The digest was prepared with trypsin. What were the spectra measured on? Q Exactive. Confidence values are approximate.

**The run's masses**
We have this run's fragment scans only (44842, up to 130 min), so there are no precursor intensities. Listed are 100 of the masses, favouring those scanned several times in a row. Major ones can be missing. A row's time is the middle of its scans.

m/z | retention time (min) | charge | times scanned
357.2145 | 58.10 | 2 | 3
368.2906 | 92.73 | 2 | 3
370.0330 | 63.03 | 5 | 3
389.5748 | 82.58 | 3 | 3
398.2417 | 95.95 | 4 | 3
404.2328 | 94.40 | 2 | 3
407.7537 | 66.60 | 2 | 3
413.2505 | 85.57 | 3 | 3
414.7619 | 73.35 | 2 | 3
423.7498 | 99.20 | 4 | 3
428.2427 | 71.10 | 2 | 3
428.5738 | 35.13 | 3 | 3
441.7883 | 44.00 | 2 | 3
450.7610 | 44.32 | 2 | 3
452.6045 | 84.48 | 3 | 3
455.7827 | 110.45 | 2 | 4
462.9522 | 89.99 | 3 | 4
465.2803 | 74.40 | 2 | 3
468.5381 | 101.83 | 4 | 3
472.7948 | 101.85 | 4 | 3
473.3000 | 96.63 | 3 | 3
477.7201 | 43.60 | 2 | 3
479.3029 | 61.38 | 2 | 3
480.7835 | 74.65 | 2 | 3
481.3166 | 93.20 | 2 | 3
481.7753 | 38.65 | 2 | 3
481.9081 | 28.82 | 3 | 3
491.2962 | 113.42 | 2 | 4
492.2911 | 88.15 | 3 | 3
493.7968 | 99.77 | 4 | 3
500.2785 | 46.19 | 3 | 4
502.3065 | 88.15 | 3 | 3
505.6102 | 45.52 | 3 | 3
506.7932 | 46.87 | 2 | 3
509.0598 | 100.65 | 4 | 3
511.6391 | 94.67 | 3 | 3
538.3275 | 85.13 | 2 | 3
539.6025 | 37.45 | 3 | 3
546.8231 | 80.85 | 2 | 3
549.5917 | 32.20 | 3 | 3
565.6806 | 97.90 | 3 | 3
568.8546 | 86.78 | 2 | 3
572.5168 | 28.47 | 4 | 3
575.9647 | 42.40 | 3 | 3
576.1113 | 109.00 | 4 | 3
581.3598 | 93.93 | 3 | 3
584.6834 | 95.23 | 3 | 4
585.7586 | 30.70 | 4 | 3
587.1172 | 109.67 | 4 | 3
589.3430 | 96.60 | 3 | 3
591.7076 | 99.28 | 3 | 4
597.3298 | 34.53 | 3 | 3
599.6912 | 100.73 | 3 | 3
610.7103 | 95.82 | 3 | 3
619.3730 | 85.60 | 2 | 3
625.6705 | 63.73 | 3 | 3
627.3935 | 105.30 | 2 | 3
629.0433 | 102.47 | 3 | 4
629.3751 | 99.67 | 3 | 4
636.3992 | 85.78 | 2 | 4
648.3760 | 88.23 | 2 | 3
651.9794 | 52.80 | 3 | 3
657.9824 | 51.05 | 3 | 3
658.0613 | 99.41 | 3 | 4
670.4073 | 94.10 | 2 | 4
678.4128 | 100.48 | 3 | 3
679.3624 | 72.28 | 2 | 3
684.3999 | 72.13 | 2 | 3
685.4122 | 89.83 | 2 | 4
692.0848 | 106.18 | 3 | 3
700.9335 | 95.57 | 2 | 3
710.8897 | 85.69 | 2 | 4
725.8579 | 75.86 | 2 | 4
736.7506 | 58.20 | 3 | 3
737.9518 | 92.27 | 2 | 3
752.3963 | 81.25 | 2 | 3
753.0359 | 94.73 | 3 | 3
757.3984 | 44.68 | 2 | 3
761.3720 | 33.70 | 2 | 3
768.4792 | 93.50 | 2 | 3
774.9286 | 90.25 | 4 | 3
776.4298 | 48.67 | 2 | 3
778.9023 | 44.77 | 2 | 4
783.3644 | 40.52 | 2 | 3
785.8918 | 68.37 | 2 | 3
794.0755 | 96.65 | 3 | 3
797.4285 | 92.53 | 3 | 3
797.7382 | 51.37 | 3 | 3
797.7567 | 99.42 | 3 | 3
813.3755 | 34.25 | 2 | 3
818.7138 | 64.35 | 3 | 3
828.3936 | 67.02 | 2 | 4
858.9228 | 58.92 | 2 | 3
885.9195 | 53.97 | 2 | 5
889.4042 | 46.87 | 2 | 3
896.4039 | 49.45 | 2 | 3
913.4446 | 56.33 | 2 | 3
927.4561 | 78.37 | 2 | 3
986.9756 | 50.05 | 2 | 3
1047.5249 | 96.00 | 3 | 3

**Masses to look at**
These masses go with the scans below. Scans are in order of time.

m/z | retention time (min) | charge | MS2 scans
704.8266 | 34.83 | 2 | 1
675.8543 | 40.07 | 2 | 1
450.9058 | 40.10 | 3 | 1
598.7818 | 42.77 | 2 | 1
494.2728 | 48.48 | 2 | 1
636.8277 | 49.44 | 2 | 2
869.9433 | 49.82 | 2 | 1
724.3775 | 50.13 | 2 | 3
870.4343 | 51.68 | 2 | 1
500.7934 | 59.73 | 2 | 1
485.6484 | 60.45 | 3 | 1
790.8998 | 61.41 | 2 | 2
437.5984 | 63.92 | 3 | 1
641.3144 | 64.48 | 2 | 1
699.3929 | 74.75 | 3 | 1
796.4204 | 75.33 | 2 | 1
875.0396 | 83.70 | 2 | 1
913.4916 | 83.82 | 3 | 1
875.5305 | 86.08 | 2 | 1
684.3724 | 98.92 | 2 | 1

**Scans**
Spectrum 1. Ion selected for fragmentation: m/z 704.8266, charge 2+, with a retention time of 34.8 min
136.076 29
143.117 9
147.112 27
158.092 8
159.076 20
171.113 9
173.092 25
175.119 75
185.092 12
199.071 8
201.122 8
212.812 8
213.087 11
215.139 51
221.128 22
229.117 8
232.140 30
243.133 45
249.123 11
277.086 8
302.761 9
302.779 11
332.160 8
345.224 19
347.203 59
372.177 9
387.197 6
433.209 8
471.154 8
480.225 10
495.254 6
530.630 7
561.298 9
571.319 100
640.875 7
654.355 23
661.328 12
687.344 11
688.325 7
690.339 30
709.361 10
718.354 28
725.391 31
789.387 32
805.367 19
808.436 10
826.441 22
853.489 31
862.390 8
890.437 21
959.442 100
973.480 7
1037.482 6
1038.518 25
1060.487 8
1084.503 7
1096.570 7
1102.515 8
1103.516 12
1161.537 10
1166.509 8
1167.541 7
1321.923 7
Interpretation: IEEM[+15.9949]TAM[+15.9949]PEIGR (99%)
Peak assignments:
mz,ion
158.092,y1-NH3
175.119,y1
215.139,a2
232.140,y2
243.133,b2
345.224,y3
372.177,b3
571.319,y5
654.355,y6-CH4SO
718.354,y6
725.391,y7-CH4SO
789.387,y7
826.441,y8-CH4SO
890.437,y8
973.480,y9-CH4SO
1037.482,y9
1102.515,y10-CH4SO
1166.509,y10

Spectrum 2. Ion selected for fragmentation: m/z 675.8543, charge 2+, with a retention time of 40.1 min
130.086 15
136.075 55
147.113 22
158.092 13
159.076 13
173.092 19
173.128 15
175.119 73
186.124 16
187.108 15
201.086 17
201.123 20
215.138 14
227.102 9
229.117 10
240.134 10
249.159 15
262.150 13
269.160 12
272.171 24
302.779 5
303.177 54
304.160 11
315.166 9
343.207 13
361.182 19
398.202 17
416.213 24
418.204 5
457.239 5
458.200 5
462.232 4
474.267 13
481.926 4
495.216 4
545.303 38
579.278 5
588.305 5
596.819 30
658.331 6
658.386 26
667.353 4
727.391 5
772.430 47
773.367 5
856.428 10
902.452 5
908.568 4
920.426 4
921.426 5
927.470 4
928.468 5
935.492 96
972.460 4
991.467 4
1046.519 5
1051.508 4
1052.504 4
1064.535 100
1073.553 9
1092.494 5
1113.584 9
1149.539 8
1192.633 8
Interpretation: GTKEYNLALGER (99%)
Peak assignments:
mz,ion
136.075,Imm-Y
158.092,y1-NH3
159.076,b2
175.119,y1
269.160,b3-H2O
304.160,y2
361.182,y3
398.202,b4-H2O
416.213,b4
457.239,y4-NH3
462.232,internal-YNLA
474.267,y4
545.303,y5
579.278,b5
588.305,y10-NH3^2
596.819,y10^2
658.386,y6
772.430,y7
935.492,y8
1046.519,y9-H2O
1064.535,y9
1192.633,y10

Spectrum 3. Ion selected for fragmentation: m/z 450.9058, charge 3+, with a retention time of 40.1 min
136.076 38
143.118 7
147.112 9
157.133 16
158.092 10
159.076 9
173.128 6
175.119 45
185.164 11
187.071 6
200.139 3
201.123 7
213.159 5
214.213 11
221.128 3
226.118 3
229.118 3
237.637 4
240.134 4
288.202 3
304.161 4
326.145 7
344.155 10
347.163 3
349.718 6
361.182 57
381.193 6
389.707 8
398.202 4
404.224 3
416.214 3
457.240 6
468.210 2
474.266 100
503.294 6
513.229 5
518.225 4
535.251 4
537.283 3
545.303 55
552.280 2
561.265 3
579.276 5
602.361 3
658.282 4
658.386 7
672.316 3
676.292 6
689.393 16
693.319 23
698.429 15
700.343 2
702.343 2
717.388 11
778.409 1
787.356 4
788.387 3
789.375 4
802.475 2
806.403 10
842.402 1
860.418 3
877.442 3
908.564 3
The same neutral mass as scan 2, in a different charge state and at about the same time. Recurring here: that scan's b4, b5, y1, y2, y3, y4, y5 and y6.
Interpretation: GTKEYNLALGER (99%)
Peak assignments:
mz,ion
136.076,Imm-Y
158.092,y1-NH3
159.076,b2
175.119,y1
187.071,internal-GE
237.637,y4^2
304.161,y2
344.155,y3-NH3
347.163,b6^2
361.182,y3
398.202,b4-H2O
416.214,b4
457.240,y4-NH3
474.266,y4
535.251,internal-KEYN
545.303,y5
561.265,b5-H2O
579.276,b5
658.386,y6
676.292,b6-NH3
693.319,b6
778.409,a7
788.387,b7-H2O
789.375,b7-NH3
806.403,b7
860.418,b8-NH3
877.442,b8

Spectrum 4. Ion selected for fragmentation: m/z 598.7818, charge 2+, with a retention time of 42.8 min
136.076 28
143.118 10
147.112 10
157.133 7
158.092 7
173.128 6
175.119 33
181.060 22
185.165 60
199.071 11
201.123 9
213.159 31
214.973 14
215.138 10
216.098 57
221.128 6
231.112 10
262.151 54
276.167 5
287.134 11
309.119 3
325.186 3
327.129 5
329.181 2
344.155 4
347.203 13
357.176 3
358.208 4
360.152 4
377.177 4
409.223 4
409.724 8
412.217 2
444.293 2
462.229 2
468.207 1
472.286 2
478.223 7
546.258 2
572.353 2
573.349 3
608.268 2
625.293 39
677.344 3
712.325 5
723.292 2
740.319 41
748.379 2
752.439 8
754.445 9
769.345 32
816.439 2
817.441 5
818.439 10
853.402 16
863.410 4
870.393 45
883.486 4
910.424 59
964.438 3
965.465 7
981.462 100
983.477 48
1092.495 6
Interpretation: SQAGLDFTDSR (99%)
Peak assignments:
mz,ion
158.092,y1-NH3
175.119,y1
199.071,b2-NH3
216.098,b2
262.151,y2
287.134,b3
327.129,b4-NH3
344.155,b4
357.176,internal-AGLD
360.152,y3-NH3
377.177,y3
478.223,y4
546.258,y10-H2O^2
608.268,y5-NH3
625.293,y5
723.292,y6-NH3
740.319,y6
853.402,y7
910.424,y8
964.438,y9-NH3
981.462,y9
1092.495,y10-NH3

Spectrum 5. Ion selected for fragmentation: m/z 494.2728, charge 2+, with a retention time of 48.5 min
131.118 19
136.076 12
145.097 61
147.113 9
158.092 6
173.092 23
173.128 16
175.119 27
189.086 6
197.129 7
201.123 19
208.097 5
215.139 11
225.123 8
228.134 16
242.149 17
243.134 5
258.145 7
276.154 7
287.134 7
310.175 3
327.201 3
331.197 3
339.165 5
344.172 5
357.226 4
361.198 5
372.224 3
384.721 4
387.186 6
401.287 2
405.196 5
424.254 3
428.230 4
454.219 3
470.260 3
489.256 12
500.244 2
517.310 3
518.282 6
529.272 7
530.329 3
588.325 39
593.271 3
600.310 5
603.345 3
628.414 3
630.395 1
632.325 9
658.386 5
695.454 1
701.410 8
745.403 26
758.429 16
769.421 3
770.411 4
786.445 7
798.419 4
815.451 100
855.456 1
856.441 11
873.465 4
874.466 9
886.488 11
Interpretation: LQ[+0.9840]LNLEEK (55%) / LQLNLEEK with an M+1 precursor (40%)
Deamidation and a 13C precursor both add about 1 Da.
Peak assignments (best match):
mz,ion
147.113,y1
215.139,a2
225.123,b2-H2O
243.134,b2
258.145,y2-H2O
276.154,y2
387.186,y3-H2O
405.196,y3
470.260,b4
518.282,y4
632.325,y5
745.403,y6
856.441,y7-H2O

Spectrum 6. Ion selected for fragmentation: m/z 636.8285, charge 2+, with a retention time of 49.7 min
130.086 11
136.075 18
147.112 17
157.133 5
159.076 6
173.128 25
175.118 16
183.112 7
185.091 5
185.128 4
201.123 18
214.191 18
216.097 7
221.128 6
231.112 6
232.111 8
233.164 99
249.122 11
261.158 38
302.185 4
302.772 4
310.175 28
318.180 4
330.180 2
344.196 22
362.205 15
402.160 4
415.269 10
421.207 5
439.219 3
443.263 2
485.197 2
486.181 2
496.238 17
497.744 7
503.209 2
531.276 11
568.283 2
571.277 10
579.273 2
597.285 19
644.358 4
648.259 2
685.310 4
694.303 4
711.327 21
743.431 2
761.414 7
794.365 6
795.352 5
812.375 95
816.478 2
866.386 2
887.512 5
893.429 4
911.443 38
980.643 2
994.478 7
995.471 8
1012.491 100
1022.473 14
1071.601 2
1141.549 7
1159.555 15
Interpretation: LFTVTNTGEYK (99%)
Peak assignments:
mz,ion
130.086,y1-NH3
136.075,Imm-Y
147.112,y1
159.076,internal-TG
173.128,internal-TV-CO
183.112,internal-TV-H2O
201.123,internal-TV
216.097,internal-TN
221.128,internal-FT-CO
231.112,internal-FT-H2O
233.164,a2
249.122,internal-FT
261.158,b2
310.175,y2
344.196,b3-H2O
362.205,b3
402.160,internal-NTGE
421.207,y3-H2O
439.219,y3
443.263,b4-H2O
496.238,y4
497.744,y9-H2O^2
571.277,y10-H2O^2
579.273,y5-H2O
597.285,y5
694.303,y6-NH3
711.327,y6
794.365,y7-H2O
795.352,y7-NH3
812.375,y7
893.429,y8-H2O
911.443,y8
994.478,y9-H2O
995.471,y9-NH3
1012.491,y9
1141.549,y10-H2O
1159.555,y10

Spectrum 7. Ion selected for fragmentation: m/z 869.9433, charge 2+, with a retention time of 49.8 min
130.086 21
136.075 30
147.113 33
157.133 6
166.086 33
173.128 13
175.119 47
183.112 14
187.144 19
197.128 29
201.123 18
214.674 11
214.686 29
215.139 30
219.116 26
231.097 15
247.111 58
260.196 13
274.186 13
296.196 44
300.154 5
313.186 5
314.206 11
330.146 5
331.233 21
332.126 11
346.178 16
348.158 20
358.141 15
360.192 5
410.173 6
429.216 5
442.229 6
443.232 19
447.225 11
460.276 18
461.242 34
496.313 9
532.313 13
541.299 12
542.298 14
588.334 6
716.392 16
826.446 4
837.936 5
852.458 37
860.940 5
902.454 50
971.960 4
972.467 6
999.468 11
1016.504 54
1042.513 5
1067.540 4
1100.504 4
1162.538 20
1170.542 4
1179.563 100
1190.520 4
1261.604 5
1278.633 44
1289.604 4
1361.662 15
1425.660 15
Interpretation: LTVM[+15.9949]VYNGEQQEAIK (99%)
Peak assignments:
mz,ion
130.086,y1-NH3
136.075,Imm-Y
147.113,y1
173.128,internal-TV-CO
183.112,internal-TV-H2O
187.144,a2
197.128,b2-H2O
201.123,internal-TV
215.139,b2
219.116,internal-VM[+15.9949]-CO
247.111,internal-VM[+15.9949]
260.196,y2
296.196,b3-H2O
314.206,b3
330.146,internal-TVM[+15.9949]-H2O
331.233,y3
346.178,internal-VM[+15.9949]V
348.158,internal-TVM[+15.9949]
410.173,internal-M[+15.9949]VY
442.229,internal-QEAI
443.232,b4-H2O
447.225,internal-TVM[+15.9949]V
460.276,y4
461.242,b4
496.313,b5-CH4SO
542.298,b5-H2O
588.334,y5
716.392,y6
837.936,p-CH4SO^2
902.454,y8
999.468,y9-NH3
1016.504,y9
1162.538,y10-NH3
1179.563,y10
1278.633,y11
1361.662,y12-CH4SO
1425.660,y12

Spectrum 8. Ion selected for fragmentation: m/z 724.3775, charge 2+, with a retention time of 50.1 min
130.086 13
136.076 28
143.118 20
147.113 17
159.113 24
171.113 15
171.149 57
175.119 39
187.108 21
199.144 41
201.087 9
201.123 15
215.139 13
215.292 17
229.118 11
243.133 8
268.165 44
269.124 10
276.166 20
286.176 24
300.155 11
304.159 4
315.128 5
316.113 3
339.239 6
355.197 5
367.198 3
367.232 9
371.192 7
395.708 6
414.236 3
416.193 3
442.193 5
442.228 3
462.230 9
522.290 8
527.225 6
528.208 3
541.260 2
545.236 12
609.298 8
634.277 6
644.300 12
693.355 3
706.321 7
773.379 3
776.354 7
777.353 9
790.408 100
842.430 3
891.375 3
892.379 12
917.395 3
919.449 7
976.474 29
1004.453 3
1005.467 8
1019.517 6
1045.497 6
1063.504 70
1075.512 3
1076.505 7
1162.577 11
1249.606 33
Interpretation: VVSVSGEPGNFEVK (99%)
Peak assignments:
mz,ion
130.086,y1-NH3
147.113,y1
159.113,internal-VS-CO
171.149,a2
187.108,internal-VS
199.144,b2
201.123,internal-EV-CO
229.118,internal-EV
268.165,b3-H2O
269.124,internal-PGN
286.176,b3
367.232,b4-H2O
395.708,y7^2
416.193,internal-PGNF
522.290,y4
545.236,internal-PGNFE
644.300,internal-PGNFEV
693.355,y6
773.379,y7-NH3
790.408,y7
919.449,y8
976.474,y9
1045.497,y10-H2O
1063.504,y10
1162.577,y11
1249.606,y12

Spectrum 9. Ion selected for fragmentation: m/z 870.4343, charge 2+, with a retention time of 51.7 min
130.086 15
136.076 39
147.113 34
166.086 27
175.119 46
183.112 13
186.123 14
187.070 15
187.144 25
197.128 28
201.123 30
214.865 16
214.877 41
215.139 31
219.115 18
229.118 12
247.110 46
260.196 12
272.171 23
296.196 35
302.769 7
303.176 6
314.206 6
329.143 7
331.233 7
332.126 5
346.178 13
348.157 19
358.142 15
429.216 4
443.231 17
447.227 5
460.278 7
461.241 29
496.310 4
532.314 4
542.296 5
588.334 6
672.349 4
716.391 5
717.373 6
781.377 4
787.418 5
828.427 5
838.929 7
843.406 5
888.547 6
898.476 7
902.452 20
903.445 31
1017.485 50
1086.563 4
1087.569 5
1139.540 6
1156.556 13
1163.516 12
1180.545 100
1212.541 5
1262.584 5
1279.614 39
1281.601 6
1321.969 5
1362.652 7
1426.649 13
Against scan 7, this peptide measures about 0.98 Da heavier. Shared peaks include scan 7's b4, y1, y2, y3, y4, y5, y6 and y8. Shifted by that mass: scan 7's y9 to 1017.485, y10 to 1180.545, y11 to 1279.614, y12 to 1426.649.
Interpretation: LTVM[+15.9949]VYN[+0.9840]GEQQEAIK (75%) / LTVM[+15.9949]VYNGEQ[+0.9840]QEAIK (20%)
Too few site-determining ions to place the modification firmly.
Peak assignments (best match):
mz,ion
130.086,y1-NH3
136.076,Imm-Y
147.113,y1
183.112,internal-TV-H2O
187.070,internal-GE
187.144,a2
197.128,b2-H2O
201.123,internal-TV
215.139,b2
219.115,internal-VM[+15.9949]-CO
247.110,internal-VM[+15.9949]
260.196,y2
296.196,b3-H2O
314.206,b3
329.143,internal-QEA
331.233,y3
346.178,internal-VM[+15.9949]V
348.157,internal-TVM[+15.9949]
443.231,b4-H2O
447.227,internal-TVM[+15.9949]V
460.278,y4
461.241,b4
496.310,b5-CH4SO
542.296,b5-H2O
588.334,y5
716.391,y6
902.452,y8
1017.485,y9
1163.516,y10-NH3
1180.545,y10
1279.614,y11
1362.652,y12-CH4SO
1426.649,y12

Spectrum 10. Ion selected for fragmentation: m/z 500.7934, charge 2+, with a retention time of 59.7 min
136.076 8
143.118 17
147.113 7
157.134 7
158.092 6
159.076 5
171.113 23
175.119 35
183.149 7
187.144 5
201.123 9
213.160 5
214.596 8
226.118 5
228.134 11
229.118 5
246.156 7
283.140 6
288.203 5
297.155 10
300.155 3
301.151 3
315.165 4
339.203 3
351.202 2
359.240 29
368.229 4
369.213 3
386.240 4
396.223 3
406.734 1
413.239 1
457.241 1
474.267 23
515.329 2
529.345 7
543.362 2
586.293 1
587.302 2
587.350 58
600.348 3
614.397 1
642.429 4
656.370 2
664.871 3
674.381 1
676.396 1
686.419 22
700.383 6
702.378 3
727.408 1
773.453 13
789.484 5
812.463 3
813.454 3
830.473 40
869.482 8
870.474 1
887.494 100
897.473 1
Interpretation: LGGSVLDLAR (99%)
Peak assignments:
mz,ion
143.118,a2
158.092,y1-NH3
171.113,b2
175.119,y1
201.123,internal-LD-CO
213.160,internal-VL
228.134,b3
229.118,internal-LD
246.156,y2
297.155,b4-H2O
300.155,internal-DLA
301.151,internal-GGSV
315.165,b4
359.240,y3
396.223,b5-H2O
406.734,y8-H2O^2
413.239,internal-LDLA
457.241,y4-NH3
474.267,y4
587.350,y5
686.419,y6
773.453,y7
812.463,y8-H2O
830.473,y8
869.482,y9-H2O
870.474,y9-NH3
887.494,y9

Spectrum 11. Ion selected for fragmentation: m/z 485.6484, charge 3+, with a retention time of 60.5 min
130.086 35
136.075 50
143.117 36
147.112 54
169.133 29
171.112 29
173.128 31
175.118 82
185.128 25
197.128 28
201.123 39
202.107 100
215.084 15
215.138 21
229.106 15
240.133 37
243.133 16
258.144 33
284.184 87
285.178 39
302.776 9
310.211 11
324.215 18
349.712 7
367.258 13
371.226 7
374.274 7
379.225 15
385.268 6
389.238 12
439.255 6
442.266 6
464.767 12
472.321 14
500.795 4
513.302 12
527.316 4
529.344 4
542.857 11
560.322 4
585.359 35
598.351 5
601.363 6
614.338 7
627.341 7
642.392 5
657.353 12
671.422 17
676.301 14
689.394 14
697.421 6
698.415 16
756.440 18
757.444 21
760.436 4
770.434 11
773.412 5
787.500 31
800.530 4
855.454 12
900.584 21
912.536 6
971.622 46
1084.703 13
Interpretation: LGSLIALGKLDVKK (99%)
Peak assignments:
mz,ion
130.086,y1-NH3
143.117,a2
147.112,y1
171.112,b2
240.133,b3-H2O
258.144,b3
371.226,b4
374.274,y3
542.857,y10^2
585.359,y5-NH3
671.422,y13^2
787.500,y7
900.584,y8
971.622,y9
1084.703,y10

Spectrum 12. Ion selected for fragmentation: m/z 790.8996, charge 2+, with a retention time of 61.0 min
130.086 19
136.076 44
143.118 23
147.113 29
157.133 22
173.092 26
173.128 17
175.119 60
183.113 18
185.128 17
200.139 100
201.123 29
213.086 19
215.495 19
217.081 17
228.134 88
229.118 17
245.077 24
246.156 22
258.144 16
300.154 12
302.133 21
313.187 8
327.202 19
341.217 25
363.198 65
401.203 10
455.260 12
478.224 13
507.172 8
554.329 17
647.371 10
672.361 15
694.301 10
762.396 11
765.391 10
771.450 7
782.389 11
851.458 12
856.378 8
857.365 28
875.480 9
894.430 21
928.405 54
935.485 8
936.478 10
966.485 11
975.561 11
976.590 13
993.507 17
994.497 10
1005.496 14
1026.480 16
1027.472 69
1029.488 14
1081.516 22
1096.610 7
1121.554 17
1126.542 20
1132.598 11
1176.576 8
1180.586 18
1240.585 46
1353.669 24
Interpretation: NIINVVAYSEN[+0.9840]TSR (99%)
Peak assignments:
mz,ion
136.076,Imm-Y
175.119,y1
200.139,a2
217.081,internal-SE
228.134,b2
245.077,internal-EN[+0.9840]
313.187,internal-NVV
327.202,internal-INV
341.217,b3
363.198,y3
455.260,b4
478.224,y4
554.329,b5
694.301,y6
782.389,p-NH3^2
857.365,y7
928.405,y8
1027.472,y9
1126.542,y10
1240.585,y11
1353.669,y12

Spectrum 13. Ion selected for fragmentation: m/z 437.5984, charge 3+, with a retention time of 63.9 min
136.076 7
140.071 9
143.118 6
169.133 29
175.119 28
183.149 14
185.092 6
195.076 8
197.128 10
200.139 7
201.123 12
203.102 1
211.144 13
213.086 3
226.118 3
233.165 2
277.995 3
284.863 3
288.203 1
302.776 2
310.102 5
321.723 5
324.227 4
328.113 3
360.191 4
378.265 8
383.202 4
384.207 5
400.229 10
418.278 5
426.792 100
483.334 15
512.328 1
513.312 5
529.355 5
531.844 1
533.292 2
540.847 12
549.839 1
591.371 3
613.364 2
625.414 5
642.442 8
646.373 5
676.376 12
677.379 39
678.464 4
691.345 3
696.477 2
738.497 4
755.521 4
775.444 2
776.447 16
Interpretation: ETDIPLLVVRR (99%)
Peak assignments:
mz,ion
175.119,y1
183.149,internal-IP-CO
203.102,a2
211.144,internal-IP
213.086,b2-H2O
321.723,y5^2
324.227,internal-IPL
328.113,b3-H2O
378.265,y6^2
418.278,y7-NH3^2
426.792,y7^2
483.334,y8^2
512.328,y4-NH3
529.355,y4
531.844,y9-H2O^2
540.847,y9^2
591.371,y10^2
625.414,y5-NH3
642.442,y5
678.464,internal-PLLVVR
738.497,y6-NH3
755.521,y6

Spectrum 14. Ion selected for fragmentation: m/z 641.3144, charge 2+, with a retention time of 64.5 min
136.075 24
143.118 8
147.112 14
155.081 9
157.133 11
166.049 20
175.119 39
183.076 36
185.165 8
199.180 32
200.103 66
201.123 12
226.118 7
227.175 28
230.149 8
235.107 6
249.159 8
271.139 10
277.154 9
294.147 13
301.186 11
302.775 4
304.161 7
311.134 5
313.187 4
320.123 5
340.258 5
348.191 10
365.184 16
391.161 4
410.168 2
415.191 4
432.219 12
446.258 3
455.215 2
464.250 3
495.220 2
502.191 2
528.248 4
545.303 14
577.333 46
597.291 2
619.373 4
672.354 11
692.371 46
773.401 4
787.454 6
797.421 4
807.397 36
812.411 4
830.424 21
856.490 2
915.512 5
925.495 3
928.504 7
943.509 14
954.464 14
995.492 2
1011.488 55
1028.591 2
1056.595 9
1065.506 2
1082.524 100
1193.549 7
Interpretation: AQAGFDFLQER (99%)
Peak assignments:
mz,ion
175.119,y1
183.076,b2-NH3
200.103,b2
271.139,b3
304.161,y2
311.134,b4-NH3
320.123,internal-GFD
391.161,internal-AGFD
410.168,internal-FDF
415.191,y3-NH3
432.219,y3
545.303,y4
692.371,y5
807.397,y6
954.464,y7
1011.488,y8
1065.506,y9-NH3
1082.524,y9
1193.549,y10-NH3

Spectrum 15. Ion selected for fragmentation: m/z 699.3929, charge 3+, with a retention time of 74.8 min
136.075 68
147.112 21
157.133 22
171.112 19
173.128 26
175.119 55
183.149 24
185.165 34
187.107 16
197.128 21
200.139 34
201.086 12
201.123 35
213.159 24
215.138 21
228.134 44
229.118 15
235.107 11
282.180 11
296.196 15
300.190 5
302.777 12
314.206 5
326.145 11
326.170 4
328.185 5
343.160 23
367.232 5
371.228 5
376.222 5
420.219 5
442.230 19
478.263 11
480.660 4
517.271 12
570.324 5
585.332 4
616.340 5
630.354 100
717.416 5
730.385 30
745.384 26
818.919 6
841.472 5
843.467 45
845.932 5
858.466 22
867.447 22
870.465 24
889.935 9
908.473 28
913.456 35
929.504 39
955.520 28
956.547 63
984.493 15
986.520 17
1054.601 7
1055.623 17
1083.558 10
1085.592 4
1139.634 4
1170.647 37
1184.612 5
Interpretation: TSSKLLPNNPLALDPLGTSR with an M+2 precursor (90%)
Peak assignments:
mz,ion
175.119,y1
282.180,internal-PLA
326.145,internal-PNN
326.170,internal-LDP
420.219,y4
478.263,b9^2
570.324,y11^2
630.354,y6
745.384,y7
841.472,b8
858.466,y8
929.504,y9
955.520,b9
1139.634,y11

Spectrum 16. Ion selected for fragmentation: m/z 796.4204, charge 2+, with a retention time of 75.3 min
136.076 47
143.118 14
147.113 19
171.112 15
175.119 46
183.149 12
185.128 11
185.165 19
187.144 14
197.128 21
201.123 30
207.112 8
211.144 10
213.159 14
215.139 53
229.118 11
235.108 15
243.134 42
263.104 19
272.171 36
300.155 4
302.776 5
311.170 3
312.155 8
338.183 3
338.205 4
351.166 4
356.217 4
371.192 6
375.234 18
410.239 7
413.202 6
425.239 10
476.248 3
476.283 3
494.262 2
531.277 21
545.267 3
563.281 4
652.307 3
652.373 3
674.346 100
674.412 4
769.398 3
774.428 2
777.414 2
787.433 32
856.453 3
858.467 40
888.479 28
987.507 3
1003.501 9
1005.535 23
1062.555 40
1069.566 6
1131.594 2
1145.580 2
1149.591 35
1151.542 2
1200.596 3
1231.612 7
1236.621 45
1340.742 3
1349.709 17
Interpretation: EILSSGFALPSDLSR (99%)
Peak assignments:
mz,ion
175.119,y1
183.149,internal-LP-CO
185.128,internal-AL
201.123,internal-LS
211.144,internal-LP
215.139,a2
229.118,internal-DL
243.134,b2
338.205,b3-H2O
356.217,b3
375.234,y3
413.202,internal-LPSD
425.239,b4-H2O
494.262,y9-H2O^2
674.346,y6
787.433,y7
858.467,y8
1005.535,y9
1062.555,y10
1149.591,y11
1236.621,y12
1349.709,y13

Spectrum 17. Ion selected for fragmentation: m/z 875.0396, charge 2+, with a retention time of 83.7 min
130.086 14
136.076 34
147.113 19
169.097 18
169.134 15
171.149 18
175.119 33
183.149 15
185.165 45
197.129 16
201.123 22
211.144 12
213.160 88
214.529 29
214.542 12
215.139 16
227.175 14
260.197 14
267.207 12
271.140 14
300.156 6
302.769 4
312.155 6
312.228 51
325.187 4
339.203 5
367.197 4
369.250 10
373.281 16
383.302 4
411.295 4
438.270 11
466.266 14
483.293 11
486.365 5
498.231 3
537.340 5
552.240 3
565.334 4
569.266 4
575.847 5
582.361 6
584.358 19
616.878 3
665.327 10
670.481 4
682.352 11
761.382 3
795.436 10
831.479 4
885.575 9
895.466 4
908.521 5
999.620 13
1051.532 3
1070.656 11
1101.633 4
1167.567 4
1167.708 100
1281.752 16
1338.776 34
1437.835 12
Interpretation: VLVVGNPANTNALILLK (99%)
Peak assignments:
mz,ion
130.086,y1-NH3
147.113,y1
169.097,internal-PA
185.165,a2
213.160,b2
227.175,internal-LI
260.197,y2
271.140,internal-VGN
312.228,b3
369.250,internal-LVVG
373.281,y3
383.302,a4
411.295,b4
486.365,y4
498.231,internal-PANTN
565.334,b6-NH3
569.266,internal-PANTNA
575.847,y11-NH3^2
582.361,b6
584.358,y11^2
670.481,y6
885.575,y8
999.620,y9
1070.656,y10
1167.708,y11
1281.752,y12
1338.776,y13
1437.835,y14

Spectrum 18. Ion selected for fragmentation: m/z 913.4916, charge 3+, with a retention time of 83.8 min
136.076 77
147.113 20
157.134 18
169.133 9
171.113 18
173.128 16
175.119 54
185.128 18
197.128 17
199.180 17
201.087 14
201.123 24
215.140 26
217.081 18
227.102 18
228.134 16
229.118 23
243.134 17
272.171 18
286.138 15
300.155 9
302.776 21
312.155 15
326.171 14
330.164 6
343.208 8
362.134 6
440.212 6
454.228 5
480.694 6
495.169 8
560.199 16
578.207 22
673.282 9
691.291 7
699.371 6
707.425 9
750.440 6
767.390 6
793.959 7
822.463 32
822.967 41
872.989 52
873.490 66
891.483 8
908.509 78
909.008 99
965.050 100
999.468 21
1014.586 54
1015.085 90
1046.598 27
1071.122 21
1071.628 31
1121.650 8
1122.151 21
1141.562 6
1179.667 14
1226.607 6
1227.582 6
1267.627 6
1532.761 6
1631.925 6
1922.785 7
Interpretation: ESYDTLVLATGSSPLRPPIPGIEAPR with an M+2 precursor (99%)
Peak assignments:
mz,ion
136.076,Imm-Y
157.134,internal-LA-CO
171.113,internal-GI
175.119,y1
185.128,internal-LA
197.128,internal-TL-H2O
201.087,internal-EA
215.140,internal-TL
217.081,b2
243.134,internal-IE
272.171,y2
300.155,internal-GIE
312.155,internal-DTL-H2O
330.164,internal-DTL
343.208,y3
362.134,b3-H2O
495.169,b4
578.207,b5-H2O
691.291,b6-H2O
750.440,y14^2
793.959,y15^2
822.463,y16^2
822.967,y16^2+i
872.989,y17^2
873.490,y17^2+i
908.509,y18^2
909.008,y18^2+i
965.050,y19^2
1014.586,y20^2
1015.085,y20^2+i
1046.598,y10
1071.122,y21^2
1071.628,y21^2+i
1121.650,y22^2
1122.151,y22^2+i

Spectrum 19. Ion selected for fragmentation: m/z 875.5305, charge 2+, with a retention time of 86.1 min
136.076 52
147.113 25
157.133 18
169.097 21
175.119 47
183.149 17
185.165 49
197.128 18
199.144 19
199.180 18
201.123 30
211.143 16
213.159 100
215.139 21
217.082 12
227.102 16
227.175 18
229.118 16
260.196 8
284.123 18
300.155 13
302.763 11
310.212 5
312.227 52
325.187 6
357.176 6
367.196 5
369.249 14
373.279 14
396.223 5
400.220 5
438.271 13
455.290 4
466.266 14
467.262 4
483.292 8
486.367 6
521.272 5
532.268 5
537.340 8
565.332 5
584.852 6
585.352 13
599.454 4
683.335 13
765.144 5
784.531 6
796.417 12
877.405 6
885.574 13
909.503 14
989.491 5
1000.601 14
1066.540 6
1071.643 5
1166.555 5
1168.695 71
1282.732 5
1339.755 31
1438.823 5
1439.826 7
Against scan 17, the neutral mass is about 0.98 Da heavier. Recurring here: scan 17's b2, b3, y1, y2, y3, y4 and y8. Shifted by that mass, divided by the ion's charge: scan 17's y9 to 1000.601, y10 to 1071.643, y11 to 1168.695, y11^2 to 584.852, y12 to 1282.732.
Interpretation: VLVVGNPAN[+0.9840]TNALILLK (99%)
Peak assignments:
mz,ion
147.113,y1
169.097,internal-PA
185.165,a2
199.144,internal-VV
199.180,internal-LI-CO
213.159,b2
217.082,internal-N[+0.9840]T
227.175,internal-LI
260.196,y2
284.123,internal-PAN[+0.9840]
312.227,b3
369.249,internal-LVVG
373.279,y3
400.220,internal-TNAL
486.367,y4
565.332,b6-NH3
584.852,y11^2
599.454,y5
784.531,y7
885.574,y8
1000.601,y9
1071.643,y10
1168.695,y11
1282.732,y12
1339.755,y13
1438.823,y14
1439.826,y14+i

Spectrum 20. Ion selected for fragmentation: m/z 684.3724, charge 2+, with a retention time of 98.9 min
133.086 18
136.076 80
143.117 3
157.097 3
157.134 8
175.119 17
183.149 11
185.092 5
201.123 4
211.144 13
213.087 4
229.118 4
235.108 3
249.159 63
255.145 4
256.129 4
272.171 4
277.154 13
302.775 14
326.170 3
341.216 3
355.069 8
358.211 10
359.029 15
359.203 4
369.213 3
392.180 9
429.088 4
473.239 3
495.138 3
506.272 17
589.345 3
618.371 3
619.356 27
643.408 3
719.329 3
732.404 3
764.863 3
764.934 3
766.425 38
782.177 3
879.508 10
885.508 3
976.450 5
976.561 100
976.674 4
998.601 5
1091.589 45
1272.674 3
Interpretation: YIDPLFIFSPR (99%)
Peak assignments:
mz,ion
136.076,Imm-Y
157.097,internal-SP-CO
175.119,y1
183.149,internal-PL-CO
185.092,internal-SP
201.123,internal-ID-CO
211.144,internal-PL
213.087,internal-DP
229.118,internal-ID
235.108,internal-FS
249.159,a2
255.145,y2-NH3
272.171,y2
277.154,b2
326.170,internal-IDP
358.211,internal-PLF
359.203,y3
392.180,b3
473.239,internal-DPLF
506.272,y4
619.356,y5
766.425,y6
879.508,y7
976.561,y8
1091.589,y9

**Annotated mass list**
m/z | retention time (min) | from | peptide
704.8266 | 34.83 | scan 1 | IEEM[+15.9949]TAM[+15.9949]PEIGR
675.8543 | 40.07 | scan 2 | GTKEYNLALGER
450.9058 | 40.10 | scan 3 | GTKEYNLALGER
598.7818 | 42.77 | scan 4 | SQAGLDFTDSR
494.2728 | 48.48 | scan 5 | LQ[+0.9840]LNLEEK (uncertain)
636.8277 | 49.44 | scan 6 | LFTVTNTGEYK
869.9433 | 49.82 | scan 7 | LTVM[+15.9949]VYNGEQQEAIK
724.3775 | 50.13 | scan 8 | VVSVSGEPGNFEVK
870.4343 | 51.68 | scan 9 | LTVM[+15.9949]VYN[+0.9840]GEQQEAIK (site uncertain)
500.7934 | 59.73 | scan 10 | LGGSVLDLAR
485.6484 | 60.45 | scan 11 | LGSLIALGKLDVKK
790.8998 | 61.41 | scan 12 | NIINVVAYSEN[+0.9840]TSR
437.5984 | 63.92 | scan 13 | ETDIPLLVVRR
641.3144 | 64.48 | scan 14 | AQAGFDFLQER
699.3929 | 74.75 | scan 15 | TSSKLLPNNPLALDPLGTSR with an M+2 precursor
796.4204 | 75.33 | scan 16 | EILSSGFALPSDLSR
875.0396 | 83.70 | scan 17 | VLVVGNPANTNALILLK
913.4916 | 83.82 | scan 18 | ESYDTLVLATGSSPLRPPIPGIEAPR with an M+2 precursor
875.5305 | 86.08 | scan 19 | VLVVGNPAN[+0.9840]TNALILLK
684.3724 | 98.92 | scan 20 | YIDPLFIFSPR